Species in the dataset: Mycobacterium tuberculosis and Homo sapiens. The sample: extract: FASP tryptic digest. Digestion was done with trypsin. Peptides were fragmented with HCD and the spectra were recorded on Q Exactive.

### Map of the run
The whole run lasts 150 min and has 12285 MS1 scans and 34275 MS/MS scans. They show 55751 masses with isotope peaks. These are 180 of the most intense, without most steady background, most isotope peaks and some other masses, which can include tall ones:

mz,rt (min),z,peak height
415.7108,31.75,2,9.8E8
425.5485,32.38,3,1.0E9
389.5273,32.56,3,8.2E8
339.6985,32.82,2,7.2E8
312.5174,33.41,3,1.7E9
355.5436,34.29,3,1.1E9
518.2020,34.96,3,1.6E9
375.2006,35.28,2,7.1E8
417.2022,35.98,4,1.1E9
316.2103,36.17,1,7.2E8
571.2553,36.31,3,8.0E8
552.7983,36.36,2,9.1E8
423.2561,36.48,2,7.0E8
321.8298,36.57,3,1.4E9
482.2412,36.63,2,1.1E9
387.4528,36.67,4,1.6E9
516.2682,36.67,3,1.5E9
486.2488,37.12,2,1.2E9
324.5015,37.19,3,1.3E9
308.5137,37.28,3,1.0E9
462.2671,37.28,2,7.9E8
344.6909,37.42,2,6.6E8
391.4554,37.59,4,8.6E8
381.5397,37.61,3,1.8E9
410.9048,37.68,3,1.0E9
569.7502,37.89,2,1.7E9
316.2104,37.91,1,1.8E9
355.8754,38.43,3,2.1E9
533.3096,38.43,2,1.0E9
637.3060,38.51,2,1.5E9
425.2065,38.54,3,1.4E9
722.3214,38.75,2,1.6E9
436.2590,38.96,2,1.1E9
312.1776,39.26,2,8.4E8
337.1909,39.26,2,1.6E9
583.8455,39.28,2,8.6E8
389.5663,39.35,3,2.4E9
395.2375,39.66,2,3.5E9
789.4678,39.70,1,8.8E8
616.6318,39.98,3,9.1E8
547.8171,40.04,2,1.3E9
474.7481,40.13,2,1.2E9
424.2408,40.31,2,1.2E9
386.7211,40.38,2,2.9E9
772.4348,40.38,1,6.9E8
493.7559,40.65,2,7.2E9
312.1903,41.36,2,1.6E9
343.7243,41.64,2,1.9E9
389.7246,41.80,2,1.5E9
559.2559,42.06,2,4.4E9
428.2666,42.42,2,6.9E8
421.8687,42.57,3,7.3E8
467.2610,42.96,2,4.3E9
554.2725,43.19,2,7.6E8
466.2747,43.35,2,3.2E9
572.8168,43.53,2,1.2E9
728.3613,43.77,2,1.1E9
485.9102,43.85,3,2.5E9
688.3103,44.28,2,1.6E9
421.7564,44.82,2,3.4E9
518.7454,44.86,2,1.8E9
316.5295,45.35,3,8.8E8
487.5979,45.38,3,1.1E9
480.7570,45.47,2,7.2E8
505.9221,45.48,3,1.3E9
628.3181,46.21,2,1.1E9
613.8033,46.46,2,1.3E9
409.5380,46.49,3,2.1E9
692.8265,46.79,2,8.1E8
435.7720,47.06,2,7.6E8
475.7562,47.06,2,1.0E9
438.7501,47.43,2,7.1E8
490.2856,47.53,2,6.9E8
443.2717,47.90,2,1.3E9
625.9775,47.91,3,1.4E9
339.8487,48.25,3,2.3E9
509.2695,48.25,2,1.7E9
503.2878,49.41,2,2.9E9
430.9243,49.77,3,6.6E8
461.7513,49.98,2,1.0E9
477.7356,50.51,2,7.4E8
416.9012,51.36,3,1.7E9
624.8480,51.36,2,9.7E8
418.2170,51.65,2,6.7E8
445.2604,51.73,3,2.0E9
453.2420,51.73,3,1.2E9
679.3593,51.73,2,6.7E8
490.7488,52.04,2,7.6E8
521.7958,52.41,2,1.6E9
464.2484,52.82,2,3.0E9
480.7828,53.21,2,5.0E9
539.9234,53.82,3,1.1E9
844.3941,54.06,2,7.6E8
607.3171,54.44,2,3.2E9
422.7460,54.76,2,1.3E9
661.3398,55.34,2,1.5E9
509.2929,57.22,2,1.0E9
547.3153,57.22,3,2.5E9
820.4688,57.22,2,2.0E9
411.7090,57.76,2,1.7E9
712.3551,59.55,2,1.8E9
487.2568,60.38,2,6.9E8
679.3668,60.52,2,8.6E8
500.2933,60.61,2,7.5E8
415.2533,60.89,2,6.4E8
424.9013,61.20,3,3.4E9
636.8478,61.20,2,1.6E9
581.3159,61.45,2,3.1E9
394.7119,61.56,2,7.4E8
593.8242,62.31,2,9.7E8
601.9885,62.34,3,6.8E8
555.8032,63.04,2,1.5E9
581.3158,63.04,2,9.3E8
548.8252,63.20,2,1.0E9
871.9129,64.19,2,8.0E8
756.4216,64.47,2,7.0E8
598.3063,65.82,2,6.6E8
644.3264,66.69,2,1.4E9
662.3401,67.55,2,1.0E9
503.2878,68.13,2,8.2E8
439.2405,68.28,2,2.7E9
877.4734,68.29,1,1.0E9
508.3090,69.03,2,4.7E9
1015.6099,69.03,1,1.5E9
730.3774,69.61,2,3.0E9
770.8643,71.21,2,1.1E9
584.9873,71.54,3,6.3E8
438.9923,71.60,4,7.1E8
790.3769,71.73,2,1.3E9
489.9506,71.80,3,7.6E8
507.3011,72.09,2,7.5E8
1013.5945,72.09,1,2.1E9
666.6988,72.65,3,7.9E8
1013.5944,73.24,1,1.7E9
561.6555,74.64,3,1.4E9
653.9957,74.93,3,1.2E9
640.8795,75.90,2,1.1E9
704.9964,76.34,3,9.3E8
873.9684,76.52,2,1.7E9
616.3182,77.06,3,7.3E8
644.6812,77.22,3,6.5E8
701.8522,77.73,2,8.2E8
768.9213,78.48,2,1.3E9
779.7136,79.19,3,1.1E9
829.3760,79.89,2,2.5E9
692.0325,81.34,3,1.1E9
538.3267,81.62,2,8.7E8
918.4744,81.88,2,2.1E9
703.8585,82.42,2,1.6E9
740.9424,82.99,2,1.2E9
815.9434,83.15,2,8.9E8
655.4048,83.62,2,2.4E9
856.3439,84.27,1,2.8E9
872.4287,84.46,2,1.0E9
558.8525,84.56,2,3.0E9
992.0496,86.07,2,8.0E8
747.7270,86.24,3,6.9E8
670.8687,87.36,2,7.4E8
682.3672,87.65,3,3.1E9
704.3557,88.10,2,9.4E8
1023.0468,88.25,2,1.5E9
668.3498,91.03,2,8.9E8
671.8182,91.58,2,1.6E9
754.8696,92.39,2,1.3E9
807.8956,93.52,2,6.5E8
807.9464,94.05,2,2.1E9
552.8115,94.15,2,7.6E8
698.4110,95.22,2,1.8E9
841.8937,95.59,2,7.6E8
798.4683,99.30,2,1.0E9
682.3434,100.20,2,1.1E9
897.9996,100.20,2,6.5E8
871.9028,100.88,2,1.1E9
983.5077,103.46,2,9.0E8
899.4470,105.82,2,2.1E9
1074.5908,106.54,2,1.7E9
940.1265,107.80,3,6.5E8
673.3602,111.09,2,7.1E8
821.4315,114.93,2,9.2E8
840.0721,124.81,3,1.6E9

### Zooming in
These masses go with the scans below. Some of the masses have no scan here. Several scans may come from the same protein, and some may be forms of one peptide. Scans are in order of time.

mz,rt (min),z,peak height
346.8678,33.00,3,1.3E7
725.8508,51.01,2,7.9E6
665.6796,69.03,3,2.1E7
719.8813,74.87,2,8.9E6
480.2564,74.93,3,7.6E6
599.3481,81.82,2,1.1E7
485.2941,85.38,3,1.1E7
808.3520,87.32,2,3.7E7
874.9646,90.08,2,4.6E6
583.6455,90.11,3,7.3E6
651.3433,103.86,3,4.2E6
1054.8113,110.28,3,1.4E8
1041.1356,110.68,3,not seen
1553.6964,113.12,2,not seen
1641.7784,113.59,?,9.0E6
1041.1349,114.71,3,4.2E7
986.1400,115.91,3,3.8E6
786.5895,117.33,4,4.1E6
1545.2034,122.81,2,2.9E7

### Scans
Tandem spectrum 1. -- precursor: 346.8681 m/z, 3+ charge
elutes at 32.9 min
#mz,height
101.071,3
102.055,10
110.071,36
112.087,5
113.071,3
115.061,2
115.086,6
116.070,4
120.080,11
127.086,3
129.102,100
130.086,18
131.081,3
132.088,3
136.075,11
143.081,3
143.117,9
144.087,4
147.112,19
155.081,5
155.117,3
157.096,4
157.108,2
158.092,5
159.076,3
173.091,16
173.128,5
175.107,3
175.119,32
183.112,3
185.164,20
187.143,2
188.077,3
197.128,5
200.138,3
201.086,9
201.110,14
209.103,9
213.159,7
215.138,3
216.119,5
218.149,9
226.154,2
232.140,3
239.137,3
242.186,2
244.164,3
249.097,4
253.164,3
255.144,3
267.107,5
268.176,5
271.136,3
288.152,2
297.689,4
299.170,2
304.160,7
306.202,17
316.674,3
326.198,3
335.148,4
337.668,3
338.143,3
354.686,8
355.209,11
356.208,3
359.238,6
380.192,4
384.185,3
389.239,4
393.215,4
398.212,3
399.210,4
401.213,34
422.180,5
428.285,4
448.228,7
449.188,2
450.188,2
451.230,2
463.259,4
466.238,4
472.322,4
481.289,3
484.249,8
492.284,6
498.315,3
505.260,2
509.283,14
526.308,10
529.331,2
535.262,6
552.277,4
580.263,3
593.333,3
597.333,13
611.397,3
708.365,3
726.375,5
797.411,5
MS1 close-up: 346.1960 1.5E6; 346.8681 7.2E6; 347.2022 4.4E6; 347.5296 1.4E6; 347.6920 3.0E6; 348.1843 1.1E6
Ions assigned:
147.112 → y1 +K
218.149 → y2 +A
355.209 → y3 +H
484.249 → y4 +E
597.333 → y5 +I
299.170 → y5^2
726.375 → y6 +E
797.411 → y7 +A
399.210 → y7^2
463.259 → y8^2 +K
242.186 → b2 +LK
129.102 → y1-18
130.086 → y1-17
200.138 → y2-18
466.238 → y4-18
708.365 → y6-18
354.686 → y6-18^2
338.143 → int. EHA
380.192 → int. IEH
451.230 → int. IEHA
102.055 → Imm-E
110.071 → Imm-H
Leading candidate: LKAEIEHAK (prob. 0.99)
From: Keratin, type II cuticular Hb4 (KRT84, Q9NSB2) (or a close relative), a common contaminant

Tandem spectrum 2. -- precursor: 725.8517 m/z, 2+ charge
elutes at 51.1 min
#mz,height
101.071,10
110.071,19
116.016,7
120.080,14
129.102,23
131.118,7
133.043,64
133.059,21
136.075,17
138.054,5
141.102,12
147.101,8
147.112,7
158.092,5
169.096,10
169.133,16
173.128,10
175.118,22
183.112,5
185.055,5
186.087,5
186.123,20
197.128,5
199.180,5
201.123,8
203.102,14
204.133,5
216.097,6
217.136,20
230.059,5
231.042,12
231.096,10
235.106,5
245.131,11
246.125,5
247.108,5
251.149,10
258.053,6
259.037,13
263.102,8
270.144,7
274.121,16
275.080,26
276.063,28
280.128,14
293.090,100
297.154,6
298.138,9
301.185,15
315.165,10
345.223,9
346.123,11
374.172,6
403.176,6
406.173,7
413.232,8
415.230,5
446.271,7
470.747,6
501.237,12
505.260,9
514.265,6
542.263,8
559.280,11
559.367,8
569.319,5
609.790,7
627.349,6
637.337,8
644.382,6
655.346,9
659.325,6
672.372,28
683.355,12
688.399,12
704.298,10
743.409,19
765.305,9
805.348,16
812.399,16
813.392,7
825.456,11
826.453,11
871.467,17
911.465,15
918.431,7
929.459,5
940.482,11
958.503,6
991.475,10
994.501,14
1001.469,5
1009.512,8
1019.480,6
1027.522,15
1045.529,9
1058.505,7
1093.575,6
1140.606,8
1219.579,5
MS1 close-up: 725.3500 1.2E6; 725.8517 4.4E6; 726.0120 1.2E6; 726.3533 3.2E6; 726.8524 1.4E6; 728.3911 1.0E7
Ions assigned:
133.059 → y1 +N
293.090 → y2 +C[Carbamidomethyl]
406.173 → y3 +L
245.131 → b2 +LM
374.172 → b3 +E
672.372 → b5 +K[Carbamidomethyl]I
743.409 → b6 +A
871.467 → b7 +Q
958.503 → b8 +S
1045.529 → b9 +S
275.080 → y2-18
276.063 → y2-17
542.263 → b4-17
655.346 → b5-17
940.482 → b8-18
470.747 → b8-18^2
1027.522 → b9-18
514.265 → b9-18^2
1140.606 → b10-18
217.136 → a2
101.071 → Imm-Q
133.043 → Imm-C(cam)
Leading candidate: LMEK[Carbamidomethyl]IAQSSLC[Carbamidomethyl]N (prob. 0.70) / none of these (prob. 0.30)
From: Uteroglobin (SCGB1A1, P11684), if the peptide is right

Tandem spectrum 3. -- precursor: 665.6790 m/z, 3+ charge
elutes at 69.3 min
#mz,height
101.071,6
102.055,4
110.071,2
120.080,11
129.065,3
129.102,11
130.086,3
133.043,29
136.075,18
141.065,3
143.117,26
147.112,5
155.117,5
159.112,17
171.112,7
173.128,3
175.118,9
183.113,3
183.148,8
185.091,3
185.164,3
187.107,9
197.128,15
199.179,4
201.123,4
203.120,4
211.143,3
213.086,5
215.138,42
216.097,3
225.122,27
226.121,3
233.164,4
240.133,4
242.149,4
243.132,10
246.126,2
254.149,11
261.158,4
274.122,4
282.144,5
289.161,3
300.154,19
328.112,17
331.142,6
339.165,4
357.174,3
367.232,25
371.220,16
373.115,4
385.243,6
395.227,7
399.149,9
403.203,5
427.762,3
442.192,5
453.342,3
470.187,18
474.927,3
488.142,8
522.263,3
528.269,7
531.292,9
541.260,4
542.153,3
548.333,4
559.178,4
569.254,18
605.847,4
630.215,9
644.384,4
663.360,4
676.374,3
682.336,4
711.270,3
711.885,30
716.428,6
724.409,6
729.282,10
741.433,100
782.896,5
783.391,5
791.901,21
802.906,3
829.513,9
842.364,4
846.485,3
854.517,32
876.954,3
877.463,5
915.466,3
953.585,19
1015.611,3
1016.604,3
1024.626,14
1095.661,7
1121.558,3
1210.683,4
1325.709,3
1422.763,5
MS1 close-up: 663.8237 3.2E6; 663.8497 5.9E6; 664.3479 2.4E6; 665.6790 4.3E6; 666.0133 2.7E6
Ions assigned:
175.118 → y1 +R
289.161 → y2 +N
403.203 → y3 +N
531.292 → y4 +K
644.384 → y5 +I
741.433 → y6 +P
371.220 → y6^2
854.517 → y7 +I
427.762 → y7^2
953.585 → y8 +V
1024.626 → y9 +A
1095.661 → y10 +A
548.333 → y10^2
1210.683 → y11 +D
605.847 → y11^2
1325.709 → y12 +D
663.360 → y12^2
1422.763 → y13 +P
711.885 → y13^2
791.901 → y14^2 +C[Carbamidomethyl]
876.954 → y16^2 +GI
243.132 → b2 +EL
300.154 → b3 +G
724.409 → y6-17
782.896 → y14-18^2
783.391 → y14-17^2
225.122 → b2-18
282.144 → b3-18
395.227 → b4-18
102.055 → a1
215.138 → a2
143.117 → int. LG-28
171.112 → int. LG
183.148 → int. IP-28
185.091 → int. PD-28
211.143 → int. IP
213.086 → int. PD
242.149 → int. AAV
246.126 → int. IC[Carbamidomethyl]-28
274.122 → int. IC[Carbamidomethyl]
328.112 → int. PDD
331.142 → int. GIC[Carbamidomethyl]
357.174 → int. DAAV
373.115 → int. C[Carbamidomethyl]PD
399.149 → int. PDDA
470.187 → int. PDDAA
488.142 → int. C[Carbamidomethyl]PDD
569.254 → int. PDDAAV
133.043 → Imm-C(cam)
877.463 → y16^2 iso1
Leading candidate: ELGIC[Carbamidomethyl]PDDAAVIPIKNNR (prob. 0.99)
From: Prolactin-inducible protein (PIP, P12273)

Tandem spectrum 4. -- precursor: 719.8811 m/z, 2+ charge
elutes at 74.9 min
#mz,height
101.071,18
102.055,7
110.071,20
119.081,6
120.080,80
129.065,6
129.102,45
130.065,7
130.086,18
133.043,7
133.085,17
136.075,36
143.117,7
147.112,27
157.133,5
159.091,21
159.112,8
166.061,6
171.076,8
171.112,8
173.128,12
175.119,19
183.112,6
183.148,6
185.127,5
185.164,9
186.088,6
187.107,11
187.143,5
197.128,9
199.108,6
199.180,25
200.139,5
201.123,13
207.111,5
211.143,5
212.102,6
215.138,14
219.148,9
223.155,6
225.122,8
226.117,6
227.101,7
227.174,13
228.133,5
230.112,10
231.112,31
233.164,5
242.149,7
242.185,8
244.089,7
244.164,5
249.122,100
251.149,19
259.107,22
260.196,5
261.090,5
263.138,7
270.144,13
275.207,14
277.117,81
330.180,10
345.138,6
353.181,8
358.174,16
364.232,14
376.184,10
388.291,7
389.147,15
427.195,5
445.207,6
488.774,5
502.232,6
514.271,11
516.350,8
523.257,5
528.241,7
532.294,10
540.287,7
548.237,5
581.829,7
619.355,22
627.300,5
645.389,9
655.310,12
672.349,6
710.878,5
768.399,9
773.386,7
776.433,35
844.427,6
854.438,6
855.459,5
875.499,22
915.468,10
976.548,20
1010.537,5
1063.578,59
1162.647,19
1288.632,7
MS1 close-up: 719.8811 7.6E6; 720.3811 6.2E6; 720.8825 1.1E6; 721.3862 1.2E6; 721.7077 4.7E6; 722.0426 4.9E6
Ions assigned:
147.112 → y1 +K
275.207 → y2 +K
388.291 → y3 +L
516.350 → y4 +Q
645.389 → y5 +E
776.433 → y6 +M
875.499 → y7 +V
976.548 → y8 +T
488.774 → y8^2
1063.578 → y9 +S
532.294 → y9^2
1162.647 → y10 +V
581.829 → y10^2
277.117 → b2 +EF
376.184 → b3 +V
129.102 → y1-18
130.086 → y1-17
259.107 → b2-18
358.174 → b3-18
445.207 → b4-18
102.055 → a1
249.122 → a2
710.878 → prec-18^2
159.112 → int. VS-28
173.128 → int. TV-28
183.112 → int. TV-18
187.107 → int. VS
201.123 → int. TV
242.149 → int. QL
242.185 → int. LK
261.090 → int. ME
389.147 → int. MEQ
502.232 → int. MEQL
101.071 → Imm-Q
120.080 → Imm-F
Leading candidate: EFVSTVMEQLKK (prob. 0.99)
From: Integrin alpha-M (ITGAM, P11215)

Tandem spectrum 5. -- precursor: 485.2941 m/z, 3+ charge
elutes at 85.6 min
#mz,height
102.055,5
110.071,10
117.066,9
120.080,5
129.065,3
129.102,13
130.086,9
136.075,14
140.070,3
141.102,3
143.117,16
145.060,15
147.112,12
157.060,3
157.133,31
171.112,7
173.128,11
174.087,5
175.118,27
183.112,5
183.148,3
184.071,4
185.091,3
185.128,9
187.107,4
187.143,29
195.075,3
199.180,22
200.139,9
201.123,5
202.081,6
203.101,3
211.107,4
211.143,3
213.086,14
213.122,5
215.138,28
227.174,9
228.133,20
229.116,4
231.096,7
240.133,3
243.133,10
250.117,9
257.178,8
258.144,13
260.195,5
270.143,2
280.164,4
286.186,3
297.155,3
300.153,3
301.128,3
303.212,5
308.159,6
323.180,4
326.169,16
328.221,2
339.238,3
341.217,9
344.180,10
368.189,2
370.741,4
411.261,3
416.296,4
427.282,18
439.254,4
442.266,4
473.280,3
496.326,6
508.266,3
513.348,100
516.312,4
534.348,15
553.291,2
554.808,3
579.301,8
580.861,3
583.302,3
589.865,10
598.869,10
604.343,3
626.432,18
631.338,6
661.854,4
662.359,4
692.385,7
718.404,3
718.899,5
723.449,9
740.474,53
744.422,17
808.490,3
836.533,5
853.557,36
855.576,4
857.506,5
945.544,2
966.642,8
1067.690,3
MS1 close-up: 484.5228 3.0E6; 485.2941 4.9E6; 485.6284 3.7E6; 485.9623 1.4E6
Ions assigned:
175.118 → y1 +R
303.212 → y2 +K
416.296 → y3 +I
513.348 → y4 +P
257.178 → y4^2
626.432 → y5 +I
740.474 → y6 +N
370.741 → y6^2
853.557 → y7 +L
427.282 → y7^2
966.642 → y8 +L
1067.690 → y9 +T
534.348 → y9^2
598.869 → y10^2 +E
145.060 → b2 +SG
258.144 → b3 +L
286.186 → y2-17
200.139 → y3-17^2
496.326 → y4-17
723.449 → y6-17
836.533 → y7-17
589.865 → y10-18^2
240.133 → b3-18
583.302 → b6-18
117.066 → a2
143.117 → int. GL-28
171.112 → int. GL
183.148 → int. IP-28
187.143 → int. TL-28
199.180 → int. LL-28
203.101 → int. ET-28
211.143 → int. IP
213.086 → int. ET-18
215.138 → int. TL
227.174 → int. LL
228.133 → int. LN
231.096 → int. ET
243.133 → int. LE
300.153 → int. GLE
326.169 → int. LET-18
328.221 → int. TLL
339.238 → int. PIK
341.217 → int. LLN
344.180 → int. LET
442.266 → int. TLLN
102.055 → Imm-E
Leading candidate: SGLETLLNIPIKR (prob. 0.99)
From: Desmoplakin (DSP, P15924)

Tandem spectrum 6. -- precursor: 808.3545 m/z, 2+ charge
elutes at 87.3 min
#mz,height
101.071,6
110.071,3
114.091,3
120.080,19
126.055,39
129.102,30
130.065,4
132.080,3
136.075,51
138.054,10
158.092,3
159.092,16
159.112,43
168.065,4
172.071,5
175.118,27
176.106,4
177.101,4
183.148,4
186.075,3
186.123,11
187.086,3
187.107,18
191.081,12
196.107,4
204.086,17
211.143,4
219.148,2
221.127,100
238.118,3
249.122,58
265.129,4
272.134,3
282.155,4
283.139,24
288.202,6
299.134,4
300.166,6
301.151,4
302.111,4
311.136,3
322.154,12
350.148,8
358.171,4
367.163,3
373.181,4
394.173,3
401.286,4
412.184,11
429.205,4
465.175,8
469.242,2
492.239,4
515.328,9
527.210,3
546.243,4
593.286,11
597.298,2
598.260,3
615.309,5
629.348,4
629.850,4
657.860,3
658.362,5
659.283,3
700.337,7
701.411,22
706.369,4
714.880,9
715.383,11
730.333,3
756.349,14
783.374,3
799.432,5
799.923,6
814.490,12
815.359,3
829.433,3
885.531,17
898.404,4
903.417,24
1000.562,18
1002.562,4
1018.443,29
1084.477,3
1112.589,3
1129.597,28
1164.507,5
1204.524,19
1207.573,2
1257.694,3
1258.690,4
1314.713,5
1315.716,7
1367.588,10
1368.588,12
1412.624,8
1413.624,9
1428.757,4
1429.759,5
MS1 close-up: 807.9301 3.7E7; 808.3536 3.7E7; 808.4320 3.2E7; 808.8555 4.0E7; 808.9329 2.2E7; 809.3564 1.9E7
Ions assigned:
175.118 → y1 +R
492.239 → y2 +N[HexNAc]
593.286 → y3 +T
756.349 → y4 +Y
903.417 → y5 +F
1018.443 → y6 +D
1204.524 → y7 +W
1367.588 → y8 +Y
249.122 → b2 +TF
412.184 → b3 +Y
598.260 → b4 +W
158.092 → y1-17
394.173 → b3-18
221.127 → a2
465.175 → int. YWD
527.210 → int. DFYT
120.080 → Imm-F
136.075 → Imm-Y
159.092 → Imm-W
1368.588 → y8 iso1
Leading candidate: TFYWDFYTN[HexNAc]R (prob. 0.80) / TFYWDFYT[HexNAc]NR (prob. 0.05)
Positional isomers that this scan does not fully resolve.
From: Prolactin-inducible protein (PIP, P12273)

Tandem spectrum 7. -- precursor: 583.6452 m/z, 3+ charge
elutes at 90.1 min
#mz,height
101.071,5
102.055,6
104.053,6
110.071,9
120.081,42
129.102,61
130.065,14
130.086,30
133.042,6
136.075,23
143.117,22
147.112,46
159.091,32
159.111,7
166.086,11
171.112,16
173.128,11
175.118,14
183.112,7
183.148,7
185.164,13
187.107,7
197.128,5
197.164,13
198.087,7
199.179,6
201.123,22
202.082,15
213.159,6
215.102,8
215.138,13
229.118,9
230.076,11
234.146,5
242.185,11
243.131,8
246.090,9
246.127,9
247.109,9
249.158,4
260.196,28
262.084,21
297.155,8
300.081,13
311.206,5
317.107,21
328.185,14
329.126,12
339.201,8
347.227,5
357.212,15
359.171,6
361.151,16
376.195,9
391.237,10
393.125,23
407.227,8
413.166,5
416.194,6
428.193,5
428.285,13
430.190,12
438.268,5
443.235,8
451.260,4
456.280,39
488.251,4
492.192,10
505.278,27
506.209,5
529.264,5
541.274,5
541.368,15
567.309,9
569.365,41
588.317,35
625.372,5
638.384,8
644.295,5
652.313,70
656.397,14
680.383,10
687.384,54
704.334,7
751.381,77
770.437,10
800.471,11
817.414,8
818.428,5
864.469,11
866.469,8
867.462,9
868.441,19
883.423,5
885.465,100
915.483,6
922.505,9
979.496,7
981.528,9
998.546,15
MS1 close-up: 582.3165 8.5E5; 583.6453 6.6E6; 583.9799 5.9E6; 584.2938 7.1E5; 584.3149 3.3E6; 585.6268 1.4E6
Ions assigned:
147.112 → y1 +K
260.196 → y2 +L
391.237 → y3 +M
505.278 → y4 +N
652.313 → y5 +M[Oxidation]
751.381 → y6 +V
376.195 → y6^2
864.469 → y7 +L
979.496 → y8 +D
242.185 → b2 +KL
357.212 → b3 +D
456.280 → b4 +V
569.365 → b5 +L
656.397 → b6 +S
770.437 → b7 +N
885.465 → b8 +D
443.235 → b8^2
998.546 → b9 +L
129.102 → y1-18
130.086 → y1-17
488.251 → y4-17
588.317 → y5-64
687.384 → y6-64
800.471 → y7-64
339.201 → b3-18
438.268 → b4-18
638.384 → b6-18
867.462 → b8-18
868.441 → b8-17
981.528 → b9-17
428.285 → a4
541.368 → a5
173.128 → int. LS-28
183.112 → int. LS-18
185.164 → int. VL-28
187.107 → int. DV-28
201.123 → int. LS
202.082 → int. SN
213.159 → int. VL
215.102 → int. DV
229.118 → int. LD
230.076 → int. ND
246.090 → int. NM
247.109 → int. VM[Oxidation]
262.084 → int. M[Oxidation]N
317.107 → int. SND
328.185 → int. LDV
359.171 → int. NML
361.151 → int. VM[Oxidation]N
393.125 → int. M[Oxidation]NM
430.190 → int. LSND
492.192 → int. VM[Oxidation]NM
506.209 → int. M[Oxidation]NML
104.053 → Imm-M
Leading candidate: KLDVLSNDLVM[Oxidation]NMLK (prob. 0.99)
From: Fructose-1,6-bisphosphatase 1 (FBP1, P09467)

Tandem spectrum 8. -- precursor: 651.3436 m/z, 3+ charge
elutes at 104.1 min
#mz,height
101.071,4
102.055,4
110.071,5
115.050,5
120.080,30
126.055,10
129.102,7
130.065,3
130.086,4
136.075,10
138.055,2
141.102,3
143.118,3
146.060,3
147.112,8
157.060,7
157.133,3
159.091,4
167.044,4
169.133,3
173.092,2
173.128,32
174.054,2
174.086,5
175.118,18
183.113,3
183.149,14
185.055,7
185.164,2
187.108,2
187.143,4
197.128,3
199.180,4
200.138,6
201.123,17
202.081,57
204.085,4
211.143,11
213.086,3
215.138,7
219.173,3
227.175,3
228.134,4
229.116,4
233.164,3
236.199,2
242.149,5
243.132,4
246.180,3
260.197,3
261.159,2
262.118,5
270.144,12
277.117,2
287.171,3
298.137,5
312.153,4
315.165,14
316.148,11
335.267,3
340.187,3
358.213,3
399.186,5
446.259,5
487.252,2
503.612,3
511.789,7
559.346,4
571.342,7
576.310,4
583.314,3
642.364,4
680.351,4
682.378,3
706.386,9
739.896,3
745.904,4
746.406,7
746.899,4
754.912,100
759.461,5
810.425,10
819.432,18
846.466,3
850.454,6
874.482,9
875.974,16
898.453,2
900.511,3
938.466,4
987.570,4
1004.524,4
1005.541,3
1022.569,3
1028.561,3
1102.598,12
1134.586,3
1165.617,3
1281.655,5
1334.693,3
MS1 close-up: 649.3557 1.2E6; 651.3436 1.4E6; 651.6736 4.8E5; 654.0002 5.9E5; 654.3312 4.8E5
Ions assigned:
175.118 → y1 +R
1022.569 → y8
511.789 → y8^2
576.310 → y9^2 +E
706.386 → y11^2 +LF
754.912 → y12^2 +P
819.432 → y13^2 +E
875.974 → y14^2 +L
202.081 → b2 +SN
315.165 → b3 +L
642.364 → y5-17
1005.541 → y8-17
1134.586 → y9-17
1281.655 → y10-17
745.904 → y12-18^2
810.425 → y13-18^2
185.055 → b2-17
298.137 → b3-17
174.086 → a2
287.171 → a3
183.149 → int. PL-28
187.143 → int. IT-28
197.128 → int. IT-18
200.138 → int. NL-28
211.143 → int. PL
215.138 → int. IT
228.134 → int. NL
233.164 → int. LF-28
243.132 → int. LE
261.159 → int. LF
277.117 → int. FE
340.187 → int. LEP
358.213 → int. PLF
487.252 → int. EPLF
102.055 → Imm-E
120.080 → Imm-F
136.075 → Imm-Y
746.406 → y12-18^2 iso1
Leading candidate: SNLEPLFESYITNLRR (prob. 0.90)
From: Keratin, type II cuticular Hb4 (KRT84, Q9NSB2) (or a close relative), a common contaminant
Likely also present: SLDLDSIIAEVK, 2+, precursor 651.86. Ions: y1 147.112, b2 201.123, y2 246.180, b3 316.148, y4 446.259, y5 559.346, y7 759.461, y8 874.482, y9 987.570, y10 1102.598

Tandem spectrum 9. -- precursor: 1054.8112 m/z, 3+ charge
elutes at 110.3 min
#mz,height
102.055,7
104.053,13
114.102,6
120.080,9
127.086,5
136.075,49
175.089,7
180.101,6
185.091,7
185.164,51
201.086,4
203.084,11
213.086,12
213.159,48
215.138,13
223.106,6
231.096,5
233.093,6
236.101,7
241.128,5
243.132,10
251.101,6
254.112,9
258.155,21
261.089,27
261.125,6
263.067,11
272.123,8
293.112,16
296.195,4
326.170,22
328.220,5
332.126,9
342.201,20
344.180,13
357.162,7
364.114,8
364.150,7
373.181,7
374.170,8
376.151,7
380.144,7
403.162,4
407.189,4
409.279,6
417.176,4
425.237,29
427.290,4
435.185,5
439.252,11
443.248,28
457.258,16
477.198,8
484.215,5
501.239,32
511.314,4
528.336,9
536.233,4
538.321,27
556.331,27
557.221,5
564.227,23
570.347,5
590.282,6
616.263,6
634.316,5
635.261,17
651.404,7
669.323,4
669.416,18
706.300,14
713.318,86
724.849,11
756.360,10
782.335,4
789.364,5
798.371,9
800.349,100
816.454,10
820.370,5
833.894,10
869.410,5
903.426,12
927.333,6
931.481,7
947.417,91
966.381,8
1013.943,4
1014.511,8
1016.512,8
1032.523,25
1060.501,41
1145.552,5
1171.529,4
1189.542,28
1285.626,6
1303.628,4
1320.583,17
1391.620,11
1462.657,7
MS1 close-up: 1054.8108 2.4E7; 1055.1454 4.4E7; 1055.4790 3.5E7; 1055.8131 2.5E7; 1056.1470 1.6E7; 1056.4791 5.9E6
Ions assigned:
213.159 → b2 +VI
342.201 → b3 +E
443.248 → b4 +T
556.331 → b5 +L
669.416 → b6 +L
816.454 → b7 +M[Oxidation]
931.481 → b8 +D
1032.523 → b9 +T
1303.628 → b12 +PSS
425.237 → b4-18
538.321 → b5-18
651.404 → b6-18
1014.511 → b9-18
1285.626 → b12-18
185.164 → a2
528.336 → a5
254.112 → int. PSS-18
272.123 → int. PSS
326.170 → int. IET-18
328.220 → int. TLL
344.180 → int. IET
364.114 → int. M[Oxidation]DT
364.150 → int. YEA
376.151 → int. LM[Oxidation]D
380.144 → int. SYE
435.185 → int. PSSY
477.198 → int. LM[Oxidation]DT
564.227 → int. PSSYE
635.261 → int. PSSYEA
102.055 → Imm-E
104.053 → Imm-M
120.080 → Imm-F
136.075 → Imm-Y
Leading candidate: VIETLLM[Oxidation]DTPSSYEAAM[Carbamidomethyl]ELFSPDQDMR (prob. 0.20) / VIETLLM[Oxidation]DTPSSYEAAME[Carbamidomethyl]LFSPDQDMR (prob. 0.05) / none of these (prob. 0.75)
Positional isomers that this scan does not fully resolve.
From: Uteroglobin (SCGB1A1, P11684), if the peptide is right

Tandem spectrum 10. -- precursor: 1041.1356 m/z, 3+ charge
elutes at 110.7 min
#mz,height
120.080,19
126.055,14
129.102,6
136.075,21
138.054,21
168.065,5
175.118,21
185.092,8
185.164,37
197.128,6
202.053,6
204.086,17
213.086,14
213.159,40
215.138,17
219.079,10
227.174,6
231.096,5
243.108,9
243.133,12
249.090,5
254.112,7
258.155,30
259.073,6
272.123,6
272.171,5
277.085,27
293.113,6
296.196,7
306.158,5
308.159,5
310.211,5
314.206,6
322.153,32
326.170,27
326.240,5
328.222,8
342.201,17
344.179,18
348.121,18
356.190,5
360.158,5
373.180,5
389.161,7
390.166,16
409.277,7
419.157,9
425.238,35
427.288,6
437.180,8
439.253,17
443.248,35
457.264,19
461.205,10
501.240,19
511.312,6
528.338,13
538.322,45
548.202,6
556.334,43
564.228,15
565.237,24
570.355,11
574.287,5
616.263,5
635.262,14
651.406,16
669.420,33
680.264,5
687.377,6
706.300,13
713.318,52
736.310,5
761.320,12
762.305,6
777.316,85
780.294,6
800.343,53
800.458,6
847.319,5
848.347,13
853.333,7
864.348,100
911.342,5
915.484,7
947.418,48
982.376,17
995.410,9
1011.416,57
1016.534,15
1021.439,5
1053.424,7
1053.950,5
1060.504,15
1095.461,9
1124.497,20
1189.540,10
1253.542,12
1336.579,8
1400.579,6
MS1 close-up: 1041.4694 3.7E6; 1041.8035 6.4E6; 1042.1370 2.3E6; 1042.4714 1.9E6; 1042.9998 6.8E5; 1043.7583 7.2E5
Ions assigned:
175.118 → y1 +R
322.153 → y2 +M[Oxidation]
437.180 → y3 +D
565.237 → y4 +Q
680.264 → y5 +D
777.316 → y6 +P
389.161 → y6^2
864.348 → y7 +S
1011.416 → y8 +F
1124.497 → y9 +L
1253.542 → y10 +E
1400.579 → y11 +M[Oxidation]
736.310 → y12^2 +A
213.159 → b2 +VI
342.201 → b3 +E
443.248 → b4 +T
556.334 → b5 +L
669.420 → b6 +L
800.458 → b7 +M
915.484 → b8 +D
1016.534 → b9 +T
258.155 → y2-64
373.180 → y3-64
501.240 → y4-64
616.263 → y5-64
713.318 → y6-64
847.319 → y7-17
947.418 → y8-64
1060.504 → y9-64
1189.540 → y10-64
1336.579 → y11-64
425.238 → b4-18
538.322 → b5-18
651.406 → b6-18
185.164 → a2
314.206 → a3
528.338 → a5
185.092 → int. PS
197.128 → int. TL-18
213.086 → int. PD
215.138 → int. TL
219.079 → int. AM[Oxidation]
227.174 → int. LL
231.096 → int. ET
243.133 → int. IE
249.090 → int. M[Oxidation]E-28
254.112 → int. PSS-18
259.073 → int. M[Oxidation]E-18
272.123 → int. PSS
277.085 → int. M[Oxidation]E
293.113 → int. YE
310.211 → int. TLL-18
326.170 → int. IET-18
328.222 → int. TLL
344.179 → int. IET
348.121 → int. MDT
360.158 → int. LMD
390.166 → int. M[Oxidation]EL
419.157 → int. EAAM[Oxidation]
457.264 → int. IETL
461.205 → int. LMDT
564.228 → int. PSSYE
635.262 → int. PSSYEA
120.080 → Imm-F
136.075 → Imm-Y
Leading candidate: VIETLLMDTPSSYEAAM[Oxidation]ELFSPDQDM[Oxidation]R (prob. 0.99)
From: Uteroglobin (SCGB1A1, P11684)

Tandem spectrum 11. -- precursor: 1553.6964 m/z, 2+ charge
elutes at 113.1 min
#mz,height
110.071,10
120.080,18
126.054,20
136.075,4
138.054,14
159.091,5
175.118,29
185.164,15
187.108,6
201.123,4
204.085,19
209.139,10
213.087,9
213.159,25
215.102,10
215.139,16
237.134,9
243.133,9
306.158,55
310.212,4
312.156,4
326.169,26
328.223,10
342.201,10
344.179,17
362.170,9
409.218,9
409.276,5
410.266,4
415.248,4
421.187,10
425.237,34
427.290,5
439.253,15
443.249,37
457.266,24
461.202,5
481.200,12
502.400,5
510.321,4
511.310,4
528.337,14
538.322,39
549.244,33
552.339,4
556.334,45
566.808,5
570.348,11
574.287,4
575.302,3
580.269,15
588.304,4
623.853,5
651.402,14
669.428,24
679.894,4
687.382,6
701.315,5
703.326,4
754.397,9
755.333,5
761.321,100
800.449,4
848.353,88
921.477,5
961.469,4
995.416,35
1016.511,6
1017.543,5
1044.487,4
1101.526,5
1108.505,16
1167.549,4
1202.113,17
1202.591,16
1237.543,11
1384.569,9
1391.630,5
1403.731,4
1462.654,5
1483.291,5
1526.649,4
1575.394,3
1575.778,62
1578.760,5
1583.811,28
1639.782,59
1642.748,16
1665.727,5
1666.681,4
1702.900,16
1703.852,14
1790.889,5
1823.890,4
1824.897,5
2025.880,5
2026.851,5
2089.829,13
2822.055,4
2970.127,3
Ions assigned:
175.118 → y1 +R
306.158 → y2 +M
421.187 → y3 +D
549.244 → y4 +Q
761.321 → y6 +PD
848.353 → y7 +S
995.416 → y8 +F
1108.505 → y9 +L
1237.543 → y10 +E
1384.569 → y11 +M[Oxidation]
1526.649 → y13 +AA
213.159 → b2 +VI
342.201 → b3 +E
443.249 → b4 +T
556.334 → b5 +L
800.449 → b7 +LM
1462.654 → y13-64
2025.880 → y18-64
425.237 → b4-18
538.322 → b5-18
651.402 → b6-18
185.164 → a2
528.337 → a5
213.087 → int. PD
215.139 → int. TL
243.133 → int. IE
310.212 → int. TLL-18
326.169 → int. IET-18
328.223 → int. TLL
344.179 → int. IET
457.266 → int. IETL
461.202 → int. LMDT
120.080 → Imm-F
136.075 → Imm-Y
Leading candidate: VIETLLMDTPSSYEAAM[Oxidation]ELFSPDQDMR with an M+1 precursor (prob. 0.99)
From: Uteroglobin (SCGB1A1, P11684)

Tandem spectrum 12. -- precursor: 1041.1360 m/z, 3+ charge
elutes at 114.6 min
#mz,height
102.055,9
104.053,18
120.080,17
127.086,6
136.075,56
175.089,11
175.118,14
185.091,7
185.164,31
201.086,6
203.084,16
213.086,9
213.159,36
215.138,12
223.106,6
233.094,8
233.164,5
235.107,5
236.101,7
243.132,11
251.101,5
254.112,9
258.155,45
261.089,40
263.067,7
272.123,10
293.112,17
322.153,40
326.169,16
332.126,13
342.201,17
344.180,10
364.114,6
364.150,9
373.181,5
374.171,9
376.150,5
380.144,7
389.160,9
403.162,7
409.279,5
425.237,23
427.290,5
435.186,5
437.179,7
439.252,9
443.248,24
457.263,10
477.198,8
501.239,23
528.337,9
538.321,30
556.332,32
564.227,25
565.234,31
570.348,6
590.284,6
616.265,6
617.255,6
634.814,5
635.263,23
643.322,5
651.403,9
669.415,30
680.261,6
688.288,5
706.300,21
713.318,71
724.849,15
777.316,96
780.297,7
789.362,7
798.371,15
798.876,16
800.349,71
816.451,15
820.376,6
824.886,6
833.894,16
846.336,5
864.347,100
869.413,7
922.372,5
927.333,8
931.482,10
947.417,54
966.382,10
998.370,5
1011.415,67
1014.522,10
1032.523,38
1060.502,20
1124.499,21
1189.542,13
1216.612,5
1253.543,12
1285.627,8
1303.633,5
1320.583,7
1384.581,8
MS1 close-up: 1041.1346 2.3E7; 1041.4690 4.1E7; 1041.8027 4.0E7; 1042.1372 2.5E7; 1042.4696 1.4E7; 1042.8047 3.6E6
Same precursor as scan 10, but 4 min later. A modification may sit on another residue here, which would move the fragments between the two sites. Shared peaks include that scan's y4, y5, y6, y6^2, y7, y8, y9 and y10.
Ions assigned:
175.118 → y1 +R
322.153 → y2 +M[Oxidation]
437.179 → y3 +D
565.234 → y4 +Q
680.261 → y5 +D
777.316 → y6 +P
389.160 → y6^2
864.347 → y7 +S
1011.415 → y8 +F
1124.499 → y9 +L
1253.543 → y10 +E
1384.581 → y11 +M
213.159 → b2 +VI
342.201 → b3 +E
443.248 → b4 +T
556.332 → b5 +L
669.415 → b6 +L
816.451 → b7 +M[Oxidation]
931.482 → b8 +D
1032.523 → b9 +T
1216.612 → b11 +PS
1303.633 → b12 +S
258.155 → y2-64
373.181 → y3-64
501.239 → y4-64
616.265 → y5-64
332.126 → y5-17^2
713.318 → y6-64
800.349 → y7-64
846.336 → y7-18
947.417 → y8-64
1060.502 → y9-64
1189.542 → y10-64
1320.583 → y11-64
425.237 → b4-18
538.321 → b5-18
651.403 → b6-18
1285.627 → b12-18
185.164 → a2
528.337 → a5
175.089 → int. AM-28
185.091 → int. PS
201.086 → int. EA
203.084 → int. AM
213.086 → int. PD
215.138 → int. TL
223.106 → int. SY-28
233.094 → int. ME-28
235.107 → int. FS
243.132 → int. IE
251.101 → int. SY
254.112 → int. PSS-18
261.089 → int. ME
263.067 → int. M[Oxidation]D
272.123 → int. PSS
293.112 → int. YE
326.169 → int. IET-18
344.180 → int. IET
364.114 → int. M[Oxidation]DT
364.150 → int. YEA
374.171 → int. MEL
376.150 → int. LM[Oxidation]D
380.144 → int. SYE
403.162 → int. EAAM
435.186 → int. PSSY
457.263 → int. IETL
477.198 → int. LM[Oxidation]DT
564.227 → int. PSSYE
635.263 → int. PSSYEA
102.055 → Imm-E
104.053 → Imm-M
120.080 → Imm-F
136.075 → Imm-Y
Leading candidate: VIETLLM[Oxidation]DTPSSYEAAMELFSPDQDM[Oxidation]R (prob. 0.99)
From: Uteroglobin (SCGB1A1, P11684)

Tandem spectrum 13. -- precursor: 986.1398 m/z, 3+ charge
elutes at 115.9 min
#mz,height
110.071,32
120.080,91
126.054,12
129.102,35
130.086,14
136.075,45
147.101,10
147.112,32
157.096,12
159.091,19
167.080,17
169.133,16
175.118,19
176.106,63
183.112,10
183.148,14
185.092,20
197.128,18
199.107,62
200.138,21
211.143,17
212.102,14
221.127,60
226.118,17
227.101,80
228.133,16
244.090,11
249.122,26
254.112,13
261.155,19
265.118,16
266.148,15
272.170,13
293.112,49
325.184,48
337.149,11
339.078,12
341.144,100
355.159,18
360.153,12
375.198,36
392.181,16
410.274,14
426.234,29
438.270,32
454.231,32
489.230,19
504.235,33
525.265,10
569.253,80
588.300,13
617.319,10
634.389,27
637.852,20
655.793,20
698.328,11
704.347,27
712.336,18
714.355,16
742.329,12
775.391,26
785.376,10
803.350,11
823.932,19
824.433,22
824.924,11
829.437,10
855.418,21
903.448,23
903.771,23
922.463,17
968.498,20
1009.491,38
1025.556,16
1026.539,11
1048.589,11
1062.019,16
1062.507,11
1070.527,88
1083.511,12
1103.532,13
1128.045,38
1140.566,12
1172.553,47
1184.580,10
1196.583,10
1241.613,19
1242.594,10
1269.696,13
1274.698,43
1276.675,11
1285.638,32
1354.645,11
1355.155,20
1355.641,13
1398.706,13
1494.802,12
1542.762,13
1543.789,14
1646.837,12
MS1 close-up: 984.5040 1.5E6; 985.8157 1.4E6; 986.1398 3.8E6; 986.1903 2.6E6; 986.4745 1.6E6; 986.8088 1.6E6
Ions assigned:
147.112 → y1 +K
261.155 → y2 +N
375.198 → y3 +N
504.235 → y4 +E
617.319 → y5 +I
704.347 → y6 +S
775.391 → y7 +A
922.463 → y8 +F
1009.491 → y9 +S
1172.553 → y10 +Y
1285.638 → y11 +I
1398.706 → y12 +L
1070.527 → y18^2
1128.045 → y19^2 +D
1184.580 → y20^2 +I
1241.613 → y21^2 +N
1354.645 → y23^2 +PE
249.122 → b2 +FT
129.102 → y1-18
130.086 → y1-17
1062.019 → y18-17^2
221.127 → a2
341.144 → int. PEN
360.153 → int. DPF
454.231 → int. PENI
569.253 → int. PENID
742.329 → int. PFLC[Carbamidomethyl]SH
110.071 → Imm-H
120.080 → Imm-F
136.075 → Imm-Y
1355.155 → y23^2 iso1
Leading candidate: FTPENIDPFLC[Carbamidomethyl]SHLIYSFASIENNK (prob. 0.99)
From: Chitinase-3-like protein 2 (CHI3L2, Q15782)

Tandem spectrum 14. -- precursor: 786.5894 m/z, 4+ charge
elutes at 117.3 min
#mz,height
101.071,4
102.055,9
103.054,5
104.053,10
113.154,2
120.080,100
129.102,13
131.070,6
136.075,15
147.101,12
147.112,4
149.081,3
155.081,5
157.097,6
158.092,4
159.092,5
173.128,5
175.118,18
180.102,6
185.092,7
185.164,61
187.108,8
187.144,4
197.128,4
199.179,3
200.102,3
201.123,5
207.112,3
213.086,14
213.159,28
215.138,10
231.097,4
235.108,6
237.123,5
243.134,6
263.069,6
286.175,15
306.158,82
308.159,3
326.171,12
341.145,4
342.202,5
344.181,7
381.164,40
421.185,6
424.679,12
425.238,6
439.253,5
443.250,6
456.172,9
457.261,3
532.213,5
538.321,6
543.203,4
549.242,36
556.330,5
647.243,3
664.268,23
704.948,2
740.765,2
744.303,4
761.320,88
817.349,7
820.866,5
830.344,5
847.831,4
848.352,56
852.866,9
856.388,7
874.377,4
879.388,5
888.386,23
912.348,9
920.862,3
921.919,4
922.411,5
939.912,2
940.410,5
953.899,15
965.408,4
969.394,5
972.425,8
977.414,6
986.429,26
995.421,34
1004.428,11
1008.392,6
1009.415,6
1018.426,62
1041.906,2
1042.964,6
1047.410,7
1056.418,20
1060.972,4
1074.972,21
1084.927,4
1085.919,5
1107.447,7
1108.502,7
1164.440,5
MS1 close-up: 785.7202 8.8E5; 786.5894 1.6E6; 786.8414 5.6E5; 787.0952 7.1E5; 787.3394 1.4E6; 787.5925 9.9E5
Against scan 12, this peptide measures about 21.94 Da heavier. Recurring here: that scan's b2, b3, b4, b5 and y1.
Ions assigned:
175.118 → y1 +R
306.158 → y2 +M
421.185 → y3 +D
549.242 → y4 +Q
664.268 → y5 +D
761.320 → y6 +P
381.164 → y6^2
848.352 → y7 +S
424.679 → y7^2
995.421 → y8 +F
1108.502 → y9 +L
920.862 → y15^2
1056.418 → y18^2 +PSS
213.159 → b2 +VI
342.202 → b3 +E
443.250 → b4 +T
556.330 → b5 +L
158.092 → y1-17
532.213 → y4-17
647.243 → y5-17
830.344 → y7-18
977.414 → y8-18
912.348 → y15-17^2
1047.410 → y18-18^2
425.238 → b4-18
538.321 → b5-18
185.164 → a2
157.097 → int. PS-28
185.092 → int. PS
187.144 → int. TL-28
197.128 → int. TL-18
207.112 → int. FS-28
213.086 → int. PD
215.138 → int. TL
231.097 → int. ET
235.108 → int. FS
243.134 → int. IE
263.069 → int. M[Oxidation]D
326.171 → int. IET-18
341.145 → int. PDQ
344.181 → int. IET
456.172 → int. PDQD
457.261 → int. IETL
101.071 → Imm-Q
102.055 → Imm-E
104.053 → Imm-M
120.080 → Imm-F
136.075 → Imm-Y
Leading candidate: VIETLLM[Oxidation]DTPSSYEAAMELFSPDQDMR plus a calcium ion in place of two protons (+37.947 Da), site not determined (prob. 0.90)
From: Uteroglobin (SCGB1A1, P11684)

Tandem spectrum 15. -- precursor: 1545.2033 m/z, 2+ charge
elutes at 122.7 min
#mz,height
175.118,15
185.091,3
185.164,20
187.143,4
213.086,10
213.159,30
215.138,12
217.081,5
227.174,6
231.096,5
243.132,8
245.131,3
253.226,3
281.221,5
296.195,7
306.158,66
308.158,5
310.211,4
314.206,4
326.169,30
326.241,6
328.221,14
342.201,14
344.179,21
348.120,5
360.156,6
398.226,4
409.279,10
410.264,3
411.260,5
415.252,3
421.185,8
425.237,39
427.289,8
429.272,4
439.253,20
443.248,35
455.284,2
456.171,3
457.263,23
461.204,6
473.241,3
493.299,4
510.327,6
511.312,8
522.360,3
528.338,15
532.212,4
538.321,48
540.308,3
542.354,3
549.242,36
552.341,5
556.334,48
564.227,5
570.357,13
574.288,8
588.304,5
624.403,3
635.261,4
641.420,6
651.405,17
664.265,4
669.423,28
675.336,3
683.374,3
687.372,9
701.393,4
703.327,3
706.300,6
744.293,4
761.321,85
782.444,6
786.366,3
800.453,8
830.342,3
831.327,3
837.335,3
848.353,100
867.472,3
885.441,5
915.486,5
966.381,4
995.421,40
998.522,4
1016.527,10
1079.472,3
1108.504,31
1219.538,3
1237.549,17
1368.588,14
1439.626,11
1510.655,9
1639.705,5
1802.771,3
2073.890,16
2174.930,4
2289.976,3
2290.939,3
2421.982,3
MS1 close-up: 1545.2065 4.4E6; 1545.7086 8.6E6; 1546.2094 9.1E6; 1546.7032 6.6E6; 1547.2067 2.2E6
Compared with scan 10, the neutral mass is about 31.99 Da lighter. The peaks in common include scan 10's b2, b3, b4, b5, b7, b8, b9 and y1. Moved by the same mass: that scan's y11 to 1368.588.
Ions assigned:
175.118 → y1 +R
306.158 → y2 +M
421.185 → y3 +D
549.242 → y4 +Q
664.265 → y5 +D
761.321 → y6 +P
848.353 → y7 +S
995.421 → y8 +F
1108.504 → y9 +L
1237.549 → y10 +E
1368.588 → y11 +M
1439.626 → y12 +A
1510.655 → y13 +A
1639.705 → y14 +E
1802.771 → y15 +Y
2073.890 → y18 +PSS
2174.930 → y19 +T
213.159 → b2 +VI
342.201 → b3 +E
443.248 → b4 +T
556.334 → b5 +L
800.453 → b7 +LM
915.486 → b8 +D
1016.527 → b9 +T
532.212 → y4-17
744.293 → y6-17
830.342 → y7-18
831.327 → y7-17
1219.538 → y10-18
425.237 → b4-18
538.321 → b5-18
651.405 → b6-18
782.444 → b7-18
998.522 → b9-18
185.164 → a2
314.206 → a3
415.252 → a4
528.338 → a5
185.091 → int. PS
187.143 → int. TL-28
213.086 → int. PD
215.138 → int. TL
217.081 → int. DT
227.174 → int. LL
231.096 → int. ET
243.132 → int. IE
245.131 → int. LM
310.211 → int. TLL-18
326.169 → int. IET-18
328.221 → int. TLL
344.179 → int. IET
348.120 → int. MDT
360.156 → int. LMD
456.171 → int. PDQD
457.263 → int. IETL
461.204 → int. LMDT
473.241 → int. LLMD
564.227 → int. PSSYE
635.261 → int. PSSYEA
Leading candidate: VIETLLMDTPSSYEAAMELFSPDQDMR (prob. 0.99)
From: Uteroglobin (SCGB1A1, P11684)

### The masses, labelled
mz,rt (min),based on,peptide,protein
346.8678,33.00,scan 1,LKAEIEHAK,"KRT84 (or a close relative), a contaminant"
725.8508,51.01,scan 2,LMEK[Carbamidomethyl]IAQSSLC[Carbamidomethyl]N (uncertain),"SCGB1A1, if the peptide is right"
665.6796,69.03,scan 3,ELGIC[Carbamidomethyl]PDDAAVIPIKNNR,PIP
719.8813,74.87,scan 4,EFVSTVMEQLKK,ITGAM
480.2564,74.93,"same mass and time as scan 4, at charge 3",EFVSTVMEQLKK,ITGAM
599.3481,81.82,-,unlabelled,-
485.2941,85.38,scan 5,SGLETLLNIPIKR,DSP
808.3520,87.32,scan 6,TFYWDFYTN[HexNAc]R (site uncertain),PIP
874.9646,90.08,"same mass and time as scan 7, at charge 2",KLDVLSNDLVM[Oxidation]NMLK,FBP1
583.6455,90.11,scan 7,KLDVLSNDLVM[Oxidation]NMLK,FBP1
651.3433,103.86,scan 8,SNLEPLFESYITNLRR,"KRT84 (or a close relative), a contaminant"
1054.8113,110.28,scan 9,VIETLLM[Oxidation]DTPSSYEAAM[Carbamidomethyl]ELFSPDQDMR (only a guess),"SCGB1A1, if the peptide is right"
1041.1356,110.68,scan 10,VIETLLMDTPSSYEAAM[Oxidation]ELFSPDQDM[Oxidation]R,SCGB1A1
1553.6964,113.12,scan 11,VIETLLMDTPSSYEAAM[Oxidation]ELFSPDQDMR with an M+1 precursor,SCGB1A1
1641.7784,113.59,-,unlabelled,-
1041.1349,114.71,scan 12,VIETLLM[Oxidation]DTPSSYEAAMELFSPDQDM[Oxidation]R,SCGB1A1
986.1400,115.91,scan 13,FTPENIDPFLC[Carbamidomethyl]SHLIYSFASIENNK,CHI3L2
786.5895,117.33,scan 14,VIETLLM[Oxidation]DTPSSYEAAMELFSPDQDMR with a calcium ion in place of two protons (+37.947 Da); the site is not settled,SCGB1A1
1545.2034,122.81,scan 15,VIETLLMDTPSSYEAAMELFSPDQDMR,SCGB1A1

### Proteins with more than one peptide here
- Scans 1 and 8: 2 peptides of Keratin, type II cuticular Hb4 (KRT84, Q9NSB2), a common contaminant. These scans cover residues 208-223 and 391-399 of its 600 residues.
- Scans 3 and 6: 2 peptides of Prolactin-inducible protein (PIP, P12273). These scans cover residues 97-106 and 119-136 of its 146 residues.